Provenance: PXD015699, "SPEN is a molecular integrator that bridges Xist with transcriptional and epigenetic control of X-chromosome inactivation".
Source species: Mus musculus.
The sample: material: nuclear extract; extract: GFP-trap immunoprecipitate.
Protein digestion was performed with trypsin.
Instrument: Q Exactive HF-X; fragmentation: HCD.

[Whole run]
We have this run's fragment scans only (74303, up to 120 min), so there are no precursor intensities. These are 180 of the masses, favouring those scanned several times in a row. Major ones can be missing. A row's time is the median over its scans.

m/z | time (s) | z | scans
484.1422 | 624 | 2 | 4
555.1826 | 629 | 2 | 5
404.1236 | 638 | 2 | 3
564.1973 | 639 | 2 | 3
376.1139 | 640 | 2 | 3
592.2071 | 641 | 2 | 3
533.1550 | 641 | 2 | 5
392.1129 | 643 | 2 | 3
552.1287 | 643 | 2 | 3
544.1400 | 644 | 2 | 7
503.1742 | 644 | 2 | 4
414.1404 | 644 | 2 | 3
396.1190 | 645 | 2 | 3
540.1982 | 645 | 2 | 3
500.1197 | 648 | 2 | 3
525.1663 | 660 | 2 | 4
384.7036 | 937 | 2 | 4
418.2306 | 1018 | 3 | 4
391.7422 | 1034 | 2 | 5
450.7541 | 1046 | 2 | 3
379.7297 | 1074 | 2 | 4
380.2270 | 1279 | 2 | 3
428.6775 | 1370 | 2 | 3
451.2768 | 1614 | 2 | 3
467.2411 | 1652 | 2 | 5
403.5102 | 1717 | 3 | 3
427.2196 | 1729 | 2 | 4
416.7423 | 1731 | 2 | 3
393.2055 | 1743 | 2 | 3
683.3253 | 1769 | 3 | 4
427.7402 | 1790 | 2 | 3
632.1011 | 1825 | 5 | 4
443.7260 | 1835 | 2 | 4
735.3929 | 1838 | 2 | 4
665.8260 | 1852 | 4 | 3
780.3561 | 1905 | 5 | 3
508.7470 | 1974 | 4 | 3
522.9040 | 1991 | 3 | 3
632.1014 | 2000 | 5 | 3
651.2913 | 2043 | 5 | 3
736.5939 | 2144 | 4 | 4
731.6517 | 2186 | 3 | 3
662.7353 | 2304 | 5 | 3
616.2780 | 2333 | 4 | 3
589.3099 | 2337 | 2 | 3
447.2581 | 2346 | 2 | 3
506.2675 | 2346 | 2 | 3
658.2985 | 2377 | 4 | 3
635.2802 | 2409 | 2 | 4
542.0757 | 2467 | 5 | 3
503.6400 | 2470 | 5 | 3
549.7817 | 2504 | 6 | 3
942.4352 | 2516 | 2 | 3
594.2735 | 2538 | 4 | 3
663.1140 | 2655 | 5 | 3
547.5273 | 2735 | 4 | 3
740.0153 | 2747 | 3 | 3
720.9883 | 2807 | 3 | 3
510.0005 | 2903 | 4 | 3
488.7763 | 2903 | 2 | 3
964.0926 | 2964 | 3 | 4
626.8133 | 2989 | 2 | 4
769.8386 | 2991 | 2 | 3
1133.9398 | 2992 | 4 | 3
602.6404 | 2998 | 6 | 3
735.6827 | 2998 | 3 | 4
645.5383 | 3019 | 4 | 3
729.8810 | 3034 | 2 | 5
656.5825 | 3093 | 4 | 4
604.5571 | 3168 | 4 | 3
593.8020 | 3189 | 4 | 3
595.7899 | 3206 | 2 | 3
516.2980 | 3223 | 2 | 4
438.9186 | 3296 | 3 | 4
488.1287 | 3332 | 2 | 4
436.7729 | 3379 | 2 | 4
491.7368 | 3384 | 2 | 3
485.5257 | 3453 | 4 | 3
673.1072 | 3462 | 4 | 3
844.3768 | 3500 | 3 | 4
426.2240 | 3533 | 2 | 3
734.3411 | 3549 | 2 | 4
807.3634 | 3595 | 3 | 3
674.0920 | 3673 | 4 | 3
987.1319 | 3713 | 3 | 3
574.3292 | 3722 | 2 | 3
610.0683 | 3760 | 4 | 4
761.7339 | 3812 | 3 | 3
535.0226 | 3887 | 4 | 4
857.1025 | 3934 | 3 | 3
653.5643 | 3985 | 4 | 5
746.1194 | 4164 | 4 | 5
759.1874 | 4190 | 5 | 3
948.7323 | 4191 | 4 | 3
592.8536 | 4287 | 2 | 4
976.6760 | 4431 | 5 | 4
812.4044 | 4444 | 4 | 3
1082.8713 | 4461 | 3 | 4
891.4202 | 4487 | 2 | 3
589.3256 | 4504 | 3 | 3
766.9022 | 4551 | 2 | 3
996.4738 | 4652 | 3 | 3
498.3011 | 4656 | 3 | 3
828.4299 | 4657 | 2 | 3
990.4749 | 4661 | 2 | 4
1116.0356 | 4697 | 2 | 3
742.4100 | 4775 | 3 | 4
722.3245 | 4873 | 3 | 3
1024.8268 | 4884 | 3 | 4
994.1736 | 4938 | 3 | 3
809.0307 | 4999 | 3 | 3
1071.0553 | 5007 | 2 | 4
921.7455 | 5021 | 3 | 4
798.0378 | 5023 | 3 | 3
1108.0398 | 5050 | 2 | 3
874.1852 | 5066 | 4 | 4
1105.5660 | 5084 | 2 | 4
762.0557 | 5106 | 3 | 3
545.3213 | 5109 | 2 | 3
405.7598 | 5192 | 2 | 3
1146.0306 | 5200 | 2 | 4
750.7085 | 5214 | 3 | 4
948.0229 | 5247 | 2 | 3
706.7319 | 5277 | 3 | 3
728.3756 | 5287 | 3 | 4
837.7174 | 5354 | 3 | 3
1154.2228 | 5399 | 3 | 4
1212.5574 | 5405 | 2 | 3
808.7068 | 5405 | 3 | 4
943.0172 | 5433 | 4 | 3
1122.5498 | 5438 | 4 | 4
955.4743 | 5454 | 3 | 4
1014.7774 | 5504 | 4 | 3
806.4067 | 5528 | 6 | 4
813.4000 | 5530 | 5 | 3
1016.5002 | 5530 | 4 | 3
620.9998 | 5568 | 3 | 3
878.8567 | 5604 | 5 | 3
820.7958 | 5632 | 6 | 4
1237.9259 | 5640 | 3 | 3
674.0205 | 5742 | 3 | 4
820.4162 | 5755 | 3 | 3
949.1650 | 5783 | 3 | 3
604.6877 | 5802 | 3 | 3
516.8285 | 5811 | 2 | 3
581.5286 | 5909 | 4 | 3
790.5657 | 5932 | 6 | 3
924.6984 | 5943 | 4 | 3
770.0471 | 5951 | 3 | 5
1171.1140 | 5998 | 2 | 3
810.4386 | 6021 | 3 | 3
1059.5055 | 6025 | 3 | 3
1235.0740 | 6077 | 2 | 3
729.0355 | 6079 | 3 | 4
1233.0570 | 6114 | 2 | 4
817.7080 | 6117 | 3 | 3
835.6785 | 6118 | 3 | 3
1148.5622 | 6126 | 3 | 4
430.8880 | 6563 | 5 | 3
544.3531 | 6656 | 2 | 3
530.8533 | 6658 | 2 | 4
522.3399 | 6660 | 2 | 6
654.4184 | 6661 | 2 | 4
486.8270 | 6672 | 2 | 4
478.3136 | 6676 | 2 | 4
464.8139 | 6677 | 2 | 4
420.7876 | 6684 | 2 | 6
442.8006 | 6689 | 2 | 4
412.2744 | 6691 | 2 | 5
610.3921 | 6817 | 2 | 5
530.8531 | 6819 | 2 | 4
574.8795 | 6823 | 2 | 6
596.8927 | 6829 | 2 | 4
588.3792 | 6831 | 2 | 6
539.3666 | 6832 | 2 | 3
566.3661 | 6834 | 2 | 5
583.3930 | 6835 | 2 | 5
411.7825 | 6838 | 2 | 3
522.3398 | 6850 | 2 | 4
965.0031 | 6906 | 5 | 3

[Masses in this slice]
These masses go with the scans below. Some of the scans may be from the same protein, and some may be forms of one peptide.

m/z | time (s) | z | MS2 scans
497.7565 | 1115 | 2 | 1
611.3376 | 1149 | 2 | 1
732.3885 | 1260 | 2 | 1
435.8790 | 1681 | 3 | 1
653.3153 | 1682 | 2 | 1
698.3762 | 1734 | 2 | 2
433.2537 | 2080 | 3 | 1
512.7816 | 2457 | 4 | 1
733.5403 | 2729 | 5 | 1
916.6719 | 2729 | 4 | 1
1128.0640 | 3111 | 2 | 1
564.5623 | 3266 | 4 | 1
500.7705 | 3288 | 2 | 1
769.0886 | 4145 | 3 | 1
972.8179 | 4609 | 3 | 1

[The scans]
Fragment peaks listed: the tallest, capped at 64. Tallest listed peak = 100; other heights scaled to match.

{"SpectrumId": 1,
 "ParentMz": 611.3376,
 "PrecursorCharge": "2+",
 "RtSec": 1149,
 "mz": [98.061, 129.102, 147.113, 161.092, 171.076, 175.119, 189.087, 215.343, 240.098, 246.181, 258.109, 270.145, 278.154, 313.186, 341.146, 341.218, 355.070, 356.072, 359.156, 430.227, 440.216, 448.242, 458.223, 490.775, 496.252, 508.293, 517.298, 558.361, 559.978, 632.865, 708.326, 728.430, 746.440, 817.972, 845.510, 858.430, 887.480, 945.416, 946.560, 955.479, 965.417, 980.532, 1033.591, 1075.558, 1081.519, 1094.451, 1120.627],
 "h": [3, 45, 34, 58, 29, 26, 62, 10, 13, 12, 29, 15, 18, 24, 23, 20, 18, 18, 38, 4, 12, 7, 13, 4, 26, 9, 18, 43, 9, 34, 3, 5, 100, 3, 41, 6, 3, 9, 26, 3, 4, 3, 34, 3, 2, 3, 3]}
Best match: TSSTVSTPSKVK, probability 99%
Ions assigned: {"y1": 147.113, "y2": 246.181, "y5": 558.361, "y7": 746.440, "y8": 845.510, "y9": 946.560, "y10": 1033.591, "y10 2+": 517.298, "y11": 1120.627, "b2": 189.087, "b11": 1075.558, "y1-H2O": 129.102, "y7-H2O": 728.430, "y10-H2O 2+": 508.293, "b2-H2O": 171.076, "b3-H2O": 258.109, "b4-H2O": 359.156, "b5-H2O": 458.223, "a2": 161.092, "internal PSK": 313.186}

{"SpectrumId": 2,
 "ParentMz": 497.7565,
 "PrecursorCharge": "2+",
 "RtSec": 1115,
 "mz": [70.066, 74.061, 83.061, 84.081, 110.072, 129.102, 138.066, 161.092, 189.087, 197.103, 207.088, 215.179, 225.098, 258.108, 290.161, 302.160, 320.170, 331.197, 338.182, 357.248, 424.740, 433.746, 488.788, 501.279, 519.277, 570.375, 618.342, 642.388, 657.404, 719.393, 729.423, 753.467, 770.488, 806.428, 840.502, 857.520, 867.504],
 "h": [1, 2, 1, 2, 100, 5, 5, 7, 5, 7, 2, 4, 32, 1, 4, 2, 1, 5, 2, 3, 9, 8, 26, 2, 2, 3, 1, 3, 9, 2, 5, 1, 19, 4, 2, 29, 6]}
Relative to scan 1, this peptide measures about 227.16 Da lighter. Recurring here: scan 1's b2. Shifted by that mass: that scan's y5 to 331.197 (y3 here), y7 to 519.277 (y5 here), y8 to 618.342 (y6 here), y9 to 719.393 (y7 here), y10 to 806.428 (y8 here).
Best match: TSSTVSTPSK, probability 90%
Ions assigned: {"y3": 331.197, "y5": 519.277, "y6": 618.342, "y7": 719.393, "y8": 806.428, "b2": 189.087, "y1-H2O": 129.102, "b3-H2O": 258.108, "a1": 74.061, "a2": 161.092, "Imm-P": 70.066, "Imm-K-NH3": 84.081}
Another precursor seems to contribute: HSLSGRPLK/2 at m/z 497.79, with b2 225.098, b3 338.182, y3 357.248, y5 570.375, y6 657.404, y7 770.488, y8 857.520

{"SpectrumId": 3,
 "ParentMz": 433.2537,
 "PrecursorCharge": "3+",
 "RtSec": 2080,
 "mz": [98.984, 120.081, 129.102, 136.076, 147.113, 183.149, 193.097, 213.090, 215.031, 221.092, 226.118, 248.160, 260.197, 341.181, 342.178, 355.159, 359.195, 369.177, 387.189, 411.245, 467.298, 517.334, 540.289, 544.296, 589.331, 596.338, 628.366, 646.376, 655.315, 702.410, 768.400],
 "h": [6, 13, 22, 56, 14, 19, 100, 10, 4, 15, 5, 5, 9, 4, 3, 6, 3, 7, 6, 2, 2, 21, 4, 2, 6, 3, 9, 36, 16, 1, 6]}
Best match: KIPQELNNITK, probability 90%
Ions assigned: {"y1": 147.113, "y2": 248.160, "y5": 589.331, "y6": 702.410, "b4": 467.298, "b5": 596.338, "y1-H2O": 129.102}

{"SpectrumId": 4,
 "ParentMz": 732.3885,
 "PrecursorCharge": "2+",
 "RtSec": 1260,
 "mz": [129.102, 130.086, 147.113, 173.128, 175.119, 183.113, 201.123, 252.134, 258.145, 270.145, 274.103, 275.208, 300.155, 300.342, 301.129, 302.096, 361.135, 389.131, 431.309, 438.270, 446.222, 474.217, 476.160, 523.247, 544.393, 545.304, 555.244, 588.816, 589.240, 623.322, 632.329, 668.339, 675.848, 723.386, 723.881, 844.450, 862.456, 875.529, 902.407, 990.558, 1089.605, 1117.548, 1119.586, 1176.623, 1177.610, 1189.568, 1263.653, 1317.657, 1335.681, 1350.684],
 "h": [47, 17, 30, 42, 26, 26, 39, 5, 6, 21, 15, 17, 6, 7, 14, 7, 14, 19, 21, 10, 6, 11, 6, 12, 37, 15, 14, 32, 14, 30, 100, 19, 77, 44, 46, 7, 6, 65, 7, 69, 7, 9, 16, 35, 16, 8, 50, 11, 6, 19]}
Best match: LSSGEDTTELRKK, probability 99%
Ions assigned: {"y1": 147.113, "y2": 275.208, "y3": 431.309, "y4": 544.393, "y7": 875.529, "y7 2+": 438.270, "y8": 990.558, "y10": 1176.623, "y10 2+": 588.816, "y11": 1263.653, "y11 2+": 632.329, "y12": 1350.684, "y12 2+": 675.848, "b2": 201.123, "b5": 474.217, "b6": 589.240, "b11": 1189.568, "b12": 1317.657, "y1-H2O": 129.102, "y1-NH3": 130.086, "y11-H2O 2+": 623.322, "b2-H2O": 183.113, "b3-H2O": 270.145, "a2": 173.128, "a5": 446.222, "precursor-H2O 2+": 723.386, "precursor-NH3 2+": 723.881, "internal SGE": 274.103, "internal GED": 302.096, "internal SSGE": 361.135, "internal SGED": 389.131}

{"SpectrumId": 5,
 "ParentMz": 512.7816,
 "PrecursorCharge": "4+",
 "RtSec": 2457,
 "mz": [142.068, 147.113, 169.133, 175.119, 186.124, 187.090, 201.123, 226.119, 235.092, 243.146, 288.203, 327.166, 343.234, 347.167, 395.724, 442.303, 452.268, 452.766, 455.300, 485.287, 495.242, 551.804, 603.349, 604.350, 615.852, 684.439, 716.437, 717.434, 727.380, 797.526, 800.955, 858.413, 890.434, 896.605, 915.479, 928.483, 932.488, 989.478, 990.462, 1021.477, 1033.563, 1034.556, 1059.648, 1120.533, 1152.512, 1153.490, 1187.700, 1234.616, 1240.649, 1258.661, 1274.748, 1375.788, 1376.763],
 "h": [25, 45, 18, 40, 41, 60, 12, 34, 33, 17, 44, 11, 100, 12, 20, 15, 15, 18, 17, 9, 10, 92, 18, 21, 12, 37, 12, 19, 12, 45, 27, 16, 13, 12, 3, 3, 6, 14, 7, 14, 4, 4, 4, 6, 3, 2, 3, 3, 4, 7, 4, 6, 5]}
Best match: MMGKPQTSGAYVLNKVPVK, probability 99%
Ions assigned: {"y1": 147.113, "y3": 343.234, "y4": 442.303, "y6": 684.439, "y7": 797.526, "y8": 896.605, "y9": 1059.648, "y11": 1187.700, "y12": 1274.748, "y13": 1375.788, "y15 2+": 800.955, "b11": 1152.512, "a2": 235.092, "internal PQT": 327.166, "internal VLNK": 455.300}

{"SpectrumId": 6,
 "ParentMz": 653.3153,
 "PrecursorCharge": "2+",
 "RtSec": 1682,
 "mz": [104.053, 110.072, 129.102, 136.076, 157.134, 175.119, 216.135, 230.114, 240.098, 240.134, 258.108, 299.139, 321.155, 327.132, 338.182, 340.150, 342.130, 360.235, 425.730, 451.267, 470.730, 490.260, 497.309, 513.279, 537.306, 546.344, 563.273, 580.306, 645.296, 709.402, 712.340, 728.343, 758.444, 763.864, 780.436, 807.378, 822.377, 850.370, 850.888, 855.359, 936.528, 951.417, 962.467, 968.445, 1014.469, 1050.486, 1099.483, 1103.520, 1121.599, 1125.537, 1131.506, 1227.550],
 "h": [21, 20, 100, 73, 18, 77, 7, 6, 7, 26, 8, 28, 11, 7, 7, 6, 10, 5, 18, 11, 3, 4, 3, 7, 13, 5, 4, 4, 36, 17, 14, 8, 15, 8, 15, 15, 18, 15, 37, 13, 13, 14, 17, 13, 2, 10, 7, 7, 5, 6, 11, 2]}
Best match: YYERNELYR, probability 99%
Ions assigned: {"y1": 175.119, "y2": 338.182, "y3": 451.267, "y4": 580.306, "y6 2+": 425.730, "b2": 327.132, "b6": 855.359, "b7": 968.445, "b8": 1131.506, "y2-NH3": 321.155, "y4-NH3": 563.273, "y7-NH3": 962.467, "y8-NH3": 1125.537, "b7-NH3": 951.417, "a2": 299.139, "a8": 1103.520, "internal RNEL": 513.279, "Imm-Y": 136.076}

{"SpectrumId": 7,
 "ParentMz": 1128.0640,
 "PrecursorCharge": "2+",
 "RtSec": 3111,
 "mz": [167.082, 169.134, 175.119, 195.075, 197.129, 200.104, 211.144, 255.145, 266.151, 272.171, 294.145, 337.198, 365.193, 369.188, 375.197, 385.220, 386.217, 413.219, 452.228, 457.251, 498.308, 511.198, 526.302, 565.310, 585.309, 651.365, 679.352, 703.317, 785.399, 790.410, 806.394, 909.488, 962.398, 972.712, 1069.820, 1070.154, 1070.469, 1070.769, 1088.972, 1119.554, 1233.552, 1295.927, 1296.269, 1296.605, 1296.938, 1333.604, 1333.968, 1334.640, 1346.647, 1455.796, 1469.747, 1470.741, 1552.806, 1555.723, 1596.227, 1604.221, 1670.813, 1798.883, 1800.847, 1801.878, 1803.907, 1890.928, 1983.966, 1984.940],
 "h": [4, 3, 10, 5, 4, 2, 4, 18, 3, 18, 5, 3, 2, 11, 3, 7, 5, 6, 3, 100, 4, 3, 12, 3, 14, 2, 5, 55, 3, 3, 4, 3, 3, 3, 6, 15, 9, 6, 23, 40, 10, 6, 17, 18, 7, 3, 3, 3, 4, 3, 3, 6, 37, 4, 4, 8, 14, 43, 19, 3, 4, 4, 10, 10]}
Best match: AQTQRPNLIGLTSGDMDANPR, probability 99%
Ions assigned: {"y1": 175.119, "y2": 272.171, "y3": 386.217, "y4": 457.251, "y6": 703.317, "y9": 962.398, "y12": 1233.552, "y16": 1670.813, "b2": 200.104, "b5": 585.309, "b8": 909.488, "b15": 1552.806, "b17": 1798.883, "b19": 1983.966, "y2-NH3": 255.145, "y3-NH3": 369.188, "precursor-NH3 2+": 1119.554}

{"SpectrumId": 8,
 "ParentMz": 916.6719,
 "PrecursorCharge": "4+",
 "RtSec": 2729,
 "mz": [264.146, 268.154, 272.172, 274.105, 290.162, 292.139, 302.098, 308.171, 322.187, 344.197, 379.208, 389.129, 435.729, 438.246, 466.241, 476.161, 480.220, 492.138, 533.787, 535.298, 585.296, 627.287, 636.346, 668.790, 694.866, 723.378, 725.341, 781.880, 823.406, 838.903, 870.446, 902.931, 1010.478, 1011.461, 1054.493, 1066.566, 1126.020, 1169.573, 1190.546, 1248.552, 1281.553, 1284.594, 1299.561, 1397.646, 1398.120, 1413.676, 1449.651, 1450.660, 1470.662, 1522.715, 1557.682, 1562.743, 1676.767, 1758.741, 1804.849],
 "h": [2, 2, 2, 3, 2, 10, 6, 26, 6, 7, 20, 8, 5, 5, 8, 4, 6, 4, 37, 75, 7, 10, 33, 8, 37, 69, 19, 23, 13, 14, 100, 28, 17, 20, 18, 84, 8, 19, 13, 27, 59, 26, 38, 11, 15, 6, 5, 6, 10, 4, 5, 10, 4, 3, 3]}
Best match: LGHASTNQSDTSHLLNQTGGSSGEDCPVFSTPGHPK, probability 99%
Ions assigned: {"y4": 438.246, "y5": 535.298, "y5 2+": 268.154, "y6": 636.346, "y7": 723.378, "y8": 870.446, "y8 2+": 435.729, "y10": 1066.566, "y10 2+": 533.787, "y11": 1169.573, "y11 2+": 585.296, "y12": 1284.594, "y14": 1470.662, "y15": 1557.682, "b3": 308.171, "b4": 379.208, "b5": 466.241, "b10": 1011.461, "b13 2+": 668.790, "b14": 1449.651, "b14 2+": 725.341, "b15": 1562.743, "b15 2+": 781.880, "b16 2+": 838.903, "b17": 1804.849, "b17 2+": 902.931, "b20 2+": 1010.478, "b23 2+": 1126.020, "b24 2+": 1190.546, "b26 2+": 1299.561, "b3-H2O": 290.162, "internal SGE": 274.105, "internal PGH": 292.139, "internal GED": 302.098, "internal PVF": 344.197, "internal SGED": 389.129, "b14 isotope": 1450.660}

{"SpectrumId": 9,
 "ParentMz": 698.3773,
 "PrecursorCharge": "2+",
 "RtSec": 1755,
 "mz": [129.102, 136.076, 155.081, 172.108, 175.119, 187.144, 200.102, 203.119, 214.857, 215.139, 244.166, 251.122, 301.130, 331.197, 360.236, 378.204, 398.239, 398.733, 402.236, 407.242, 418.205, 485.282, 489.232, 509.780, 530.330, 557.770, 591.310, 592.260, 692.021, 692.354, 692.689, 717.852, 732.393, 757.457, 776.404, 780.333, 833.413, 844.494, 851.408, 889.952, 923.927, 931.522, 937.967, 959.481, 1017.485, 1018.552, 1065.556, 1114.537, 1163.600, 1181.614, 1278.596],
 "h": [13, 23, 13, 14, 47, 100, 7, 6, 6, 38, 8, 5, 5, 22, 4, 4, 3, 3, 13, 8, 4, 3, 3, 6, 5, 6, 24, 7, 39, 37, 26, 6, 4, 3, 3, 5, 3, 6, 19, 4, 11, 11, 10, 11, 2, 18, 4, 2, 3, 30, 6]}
Best match: TIYSSSNLKAPSK, probability 99%
Ions assigned: {"y3": 331.197, "y4": 402.236, "y5": 530.330, "y7": 757.457, "y8": 844.494, "y9": 931.522, "y10": 1018.552, "y10 2+": 509.780, "y11": 1181.614, "y11 2+": 591.310, "b2": 215.139, "b3": 378.204, "b10": 1065.556, "y1-H2O": 129.102, "y11-H2O": 1163.600, "a2": 187.144, "Imm-Y": 136.076}

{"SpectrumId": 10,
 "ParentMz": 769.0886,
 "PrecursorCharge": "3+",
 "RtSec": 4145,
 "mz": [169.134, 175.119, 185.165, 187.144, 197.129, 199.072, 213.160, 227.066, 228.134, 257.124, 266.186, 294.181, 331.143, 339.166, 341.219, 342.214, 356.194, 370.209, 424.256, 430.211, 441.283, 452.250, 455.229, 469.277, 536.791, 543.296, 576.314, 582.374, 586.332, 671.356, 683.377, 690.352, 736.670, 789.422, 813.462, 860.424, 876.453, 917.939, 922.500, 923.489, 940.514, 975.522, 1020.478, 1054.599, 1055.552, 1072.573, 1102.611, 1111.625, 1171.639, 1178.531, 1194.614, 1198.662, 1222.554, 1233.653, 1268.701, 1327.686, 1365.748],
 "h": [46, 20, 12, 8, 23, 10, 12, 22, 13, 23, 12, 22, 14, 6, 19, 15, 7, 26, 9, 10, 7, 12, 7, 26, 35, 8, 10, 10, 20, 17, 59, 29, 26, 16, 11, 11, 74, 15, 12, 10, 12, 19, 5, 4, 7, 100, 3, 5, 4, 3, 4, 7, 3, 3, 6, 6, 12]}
Best match: AANIVIQTEPPVPVSVNSNVTR, probability 99%
Ions assigned: {"y1": 175.119, "y5": 576.314, "y6": 690.352, "y7": 789.422, "y8": 876.453, "y9": 975.522, "y10": 1072.573, "y10 2+": 536.791, "y11": 1171.639, "y12": 1268.701, "y13": 1365.748, "y13 2+": 683.377, "b3": 257.124, "b4": 370.209, "b5": 469.277, "b9": 940.514, "y10-NH3": 1055.552, "b5-NH3": 452.250, "b9-H2O": 922.500, "b9-NH3": 923.489, "a4": 342.214, "a5": 441.283, "internal PV-CO": 169.134, "internal IV-CO": 185.165, "internal PV": 197.129, "internal IV": 213.160, "internal NI": 228.134, "internal PPV": 294.181, "internal VIQ": 341.219}

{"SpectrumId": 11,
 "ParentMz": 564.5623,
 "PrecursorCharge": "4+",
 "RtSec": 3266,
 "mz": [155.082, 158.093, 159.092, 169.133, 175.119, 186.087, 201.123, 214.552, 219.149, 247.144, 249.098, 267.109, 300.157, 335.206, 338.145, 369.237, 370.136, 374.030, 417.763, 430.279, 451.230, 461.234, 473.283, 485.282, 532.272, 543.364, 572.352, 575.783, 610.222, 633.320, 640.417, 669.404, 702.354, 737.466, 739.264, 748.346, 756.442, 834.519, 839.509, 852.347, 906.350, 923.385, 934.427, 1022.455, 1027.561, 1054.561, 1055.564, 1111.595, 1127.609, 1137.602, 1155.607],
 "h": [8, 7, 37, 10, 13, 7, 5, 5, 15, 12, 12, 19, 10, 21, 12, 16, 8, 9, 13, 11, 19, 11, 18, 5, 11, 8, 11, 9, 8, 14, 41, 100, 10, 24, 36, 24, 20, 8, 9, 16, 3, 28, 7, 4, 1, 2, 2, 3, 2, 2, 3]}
Best match: EHGAAASERLQLGTPPPLLAAR, probability 90%
Ions assigned: {"y1": 175.119, "y4": 430.279, "y5": 543.364, "y6": 640.417, "y7": 737.466, "y7 2+": 369.237, "y8": 834.519, "y8 2+": 417.763, "b2": 267.109, "b11 2+": 575.783, "y1-NH3": 158.093, "b2-H2O": 249.098, "b14-H2O 2+": 702.354}

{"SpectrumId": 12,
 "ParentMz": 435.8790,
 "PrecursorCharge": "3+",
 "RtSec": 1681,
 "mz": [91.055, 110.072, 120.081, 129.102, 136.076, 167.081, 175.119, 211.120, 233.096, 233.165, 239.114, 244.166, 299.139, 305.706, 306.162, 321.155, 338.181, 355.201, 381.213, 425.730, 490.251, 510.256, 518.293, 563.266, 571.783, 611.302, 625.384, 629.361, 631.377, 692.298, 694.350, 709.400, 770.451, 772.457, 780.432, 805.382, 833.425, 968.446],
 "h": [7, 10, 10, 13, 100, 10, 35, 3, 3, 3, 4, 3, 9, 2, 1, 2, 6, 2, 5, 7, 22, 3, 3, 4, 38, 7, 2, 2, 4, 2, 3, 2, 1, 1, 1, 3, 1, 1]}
Same neutral mass as scan 6, at another charge and at about the same time. Recurring here: scan 6's b7, y1, y2 and y6 2+.
Best match: YYERNELYR, probability 99%
Ions assigned: {"y1": 175.119, "y2": 338.181, "y5": 694.350, "y6 2+": 425.730, "y7 2+": 490.251, "y8 2+": 571.783, "b7": 968.446, "y2-NH3": 321.155, "y6-NH3": 833.425, "y8-NH3 2+": 563.266, "a2": 299.139, "Imm-Y": 136.076}

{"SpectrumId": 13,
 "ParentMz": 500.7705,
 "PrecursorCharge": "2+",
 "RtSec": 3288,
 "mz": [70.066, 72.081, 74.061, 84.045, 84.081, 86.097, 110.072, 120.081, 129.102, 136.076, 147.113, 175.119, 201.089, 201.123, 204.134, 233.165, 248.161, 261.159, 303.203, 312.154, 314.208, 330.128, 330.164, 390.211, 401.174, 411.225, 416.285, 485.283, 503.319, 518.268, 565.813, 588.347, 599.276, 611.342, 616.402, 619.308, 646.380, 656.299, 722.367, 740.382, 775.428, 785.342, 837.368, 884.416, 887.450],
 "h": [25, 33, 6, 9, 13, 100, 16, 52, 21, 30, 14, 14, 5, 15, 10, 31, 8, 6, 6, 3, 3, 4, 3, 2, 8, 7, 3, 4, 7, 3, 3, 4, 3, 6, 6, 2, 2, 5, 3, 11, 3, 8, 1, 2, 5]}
Best match: LFESLYTK, probability 99%
Ions assigned: {"y1": 147.113, "y2": 248.161, "y3": 411.225, "y5": 611.342, "y6": 740.382, "y7": 887.450, "b2": 261.159, "y1-H2O": 129.102, "y6-H2O": 722.367, "a2": 233.165, "internal SL": 201.123, "internal ESL-H2O": 312.154, "internal ESL": 330.164, "Imm-T": 74.061, "Imm-E-H2O": 84.045, "Imm-K-NH3": 84.081, "Imm-L/I": 86.097, "Imm-F": 120.081, "Imm-Y": 136.076}
Another precursor seems to contribute: RDEPTGEVLSLVGK/3 at m/z 500.61, with y2 204.134, y3 303.203, y4 416.285, y5 503.319, b5 599.276, y6 616.402, b6 656.299, b7 785.342, b8 884.416

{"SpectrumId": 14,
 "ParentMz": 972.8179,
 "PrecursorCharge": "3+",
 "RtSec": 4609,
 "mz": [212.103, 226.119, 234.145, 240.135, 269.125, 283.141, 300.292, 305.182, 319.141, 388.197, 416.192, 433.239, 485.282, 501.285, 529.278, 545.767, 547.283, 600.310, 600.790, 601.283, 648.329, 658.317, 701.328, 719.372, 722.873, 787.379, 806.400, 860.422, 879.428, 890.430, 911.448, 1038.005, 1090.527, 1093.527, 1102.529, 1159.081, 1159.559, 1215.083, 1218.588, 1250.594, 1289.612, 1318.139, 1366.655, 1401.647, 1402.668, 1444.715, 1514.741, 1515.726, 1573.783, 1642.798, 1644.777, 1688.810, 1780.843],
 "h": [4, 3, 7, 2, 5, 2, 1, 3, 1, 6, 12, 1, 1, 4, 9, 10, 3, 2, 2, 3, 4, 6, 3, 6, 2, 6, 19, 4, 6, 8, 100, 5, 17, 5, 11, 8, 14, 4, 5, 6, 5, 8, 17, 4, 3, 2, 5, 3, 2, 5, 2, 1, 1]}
Best match: ALPGGGFIEEEKDELLQHFSATNQASK, probability 99%
Ions assigned: {"y2": 234.145, "y3": 305.182, "y4": 433.239, "y5": 547.283, "y6": 648.329, "y7": 719.372, "y8": 806.400, "y10": 1090.527, "y10 2+": 545.767, "y11": 1218.588, "y13 2+": 722.873, "y14": 1573.783, "y15": 1688.810, "y18 2+": 1038.005, "y19 2+": 1102.529, "y20 2+": 1159.081, "y23 2+": 1289.612, "y24 2+": 1318.139, "y25 2+": 1366.655, "y25 3+": 911.448, "b7": 600.310, "y5-H2O": 529.278, "y11-H2O 2+": 600.790, "y11-NH3 2+": 601.283, "y19-H2O 2+": 1093.527, "internal PGG": 212.103, "internal PGGG": 269.125, "internal GGGF": 319.141, "internal PGGGF": 416.192}

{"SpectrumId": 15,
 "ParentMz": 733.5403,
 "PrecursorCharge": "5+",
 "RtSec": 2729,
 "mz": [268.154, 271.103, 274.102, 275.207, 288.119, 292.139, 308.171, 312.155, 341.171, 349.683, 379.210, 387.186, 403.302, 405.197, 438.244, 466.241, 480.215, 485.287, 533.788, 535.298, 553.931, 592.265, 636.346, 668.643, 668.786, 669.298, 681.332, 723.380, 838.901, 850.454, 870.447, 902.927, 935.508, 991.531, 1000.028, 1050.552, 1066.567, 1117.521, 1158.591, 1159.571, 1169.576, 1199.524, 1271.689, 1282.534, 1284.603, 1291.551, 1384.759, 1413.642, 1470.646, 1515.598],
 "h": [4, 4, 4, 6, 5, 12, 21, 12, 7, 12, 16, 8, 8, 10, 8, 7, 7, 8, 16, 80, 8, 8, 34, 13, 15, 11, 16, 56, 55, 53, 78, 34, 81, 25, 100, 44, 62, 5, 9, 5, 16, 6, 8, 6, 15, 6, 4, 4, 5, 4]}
The same neutral mass as scan 8, in a different charge state and at about the same time. Shared peaks include scan 8's y6, y7, y8, y10, y10 2+, y11, y12 and y14.
Best match: LGHASTNQSDTSHLLNQTGGSSGEDCPVFSTPGHPK, probability 99%
Ions assigned: {"y4": 438.244, "y5": 535.298, "y5 2+": 268.154, "y6": 636.346, "y7": 723.380, "y8": 870.447, "y10": 1066.567, "y10 2+": 533.788, "y11": 1169.576, "y12": 1284.603, "y13": 1413.642, "y14": 1470.646, "b3": 308.171, "b4": 379.210, "b5": 466.241, "b7": 681.332, "b7 2+": 341.171, "b8 2+": 405.197, "b12": 1199.524, "b13 2+": 668.786, "b16 2+": 838.901, "b17 2+": 902.927, "b23-NH3 2+": 1117.521, "internal SGE": 274.102, "internal PGH": 292.139}
Another precursor seems to contribute: VTEGLTDVILYHQPDDKKK/3 at m/z 733.73, with y2 275.207, b4 387.186, y3 403.302, y9 1158.591, y11 1384.759

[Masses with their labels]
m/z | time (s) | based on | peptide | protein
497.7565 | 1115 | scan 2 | TSSTVSTPSK | Rbm27
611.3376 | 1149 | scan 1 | TSSTVSTPSKVK | Rbm27
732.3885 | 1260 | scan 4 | LSSGEDTTELRKK | Rbm27
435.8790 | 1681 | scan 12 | YYERNELYR | Rbm27
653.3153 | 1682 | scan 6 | YYERNELYR | Rbm27
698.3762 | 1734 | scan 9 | TIYSSSNLKAPSK | Rbm27
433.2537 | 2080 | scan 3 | KIPQELNNITK | Rbm27
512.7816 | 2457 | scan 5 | MMGKPQTSGAYVLNKVPVK | Rbm27
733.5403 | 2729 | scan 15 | LGHASTNQSDTSHLLNQTGGSSGEDCPVFSTPGHPK | Rbm27
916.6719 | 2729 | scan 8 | LGHASTNQSDTSHLLNQTGGSSGEDCPVFSTPGHPK | Rbm27
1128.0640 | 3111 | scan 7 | AQTQRPNLIGLTSGDMDANPR | Rbm27
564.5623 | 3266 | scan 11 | EHGAAASERLQLGTPPPLLAAR | Rbm27
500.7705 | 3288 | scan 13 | LFESLYTK | Rbm27
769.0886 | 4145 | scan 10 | AANIVIQTEPPVPVSVNSNVTR | Rbm27
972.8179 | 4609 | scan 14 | ALPGGGFIEEEKDELLQHFSATNQASK | Rbm27

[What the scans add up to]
- Scans 1, 2, 3, 4, 5, 6, 7, 8, 9, 10, 11, 12, 13, 14 and 15: 13 peptides of RNA-binding protein 27 (Rbm27, Q5SFM8). These scans cover residues 68-75, 149-157, 434-455, 511-553, 606-616, 731-749, 752-800, 883-894, 914-926 and 977-1003 of its 1060 residues.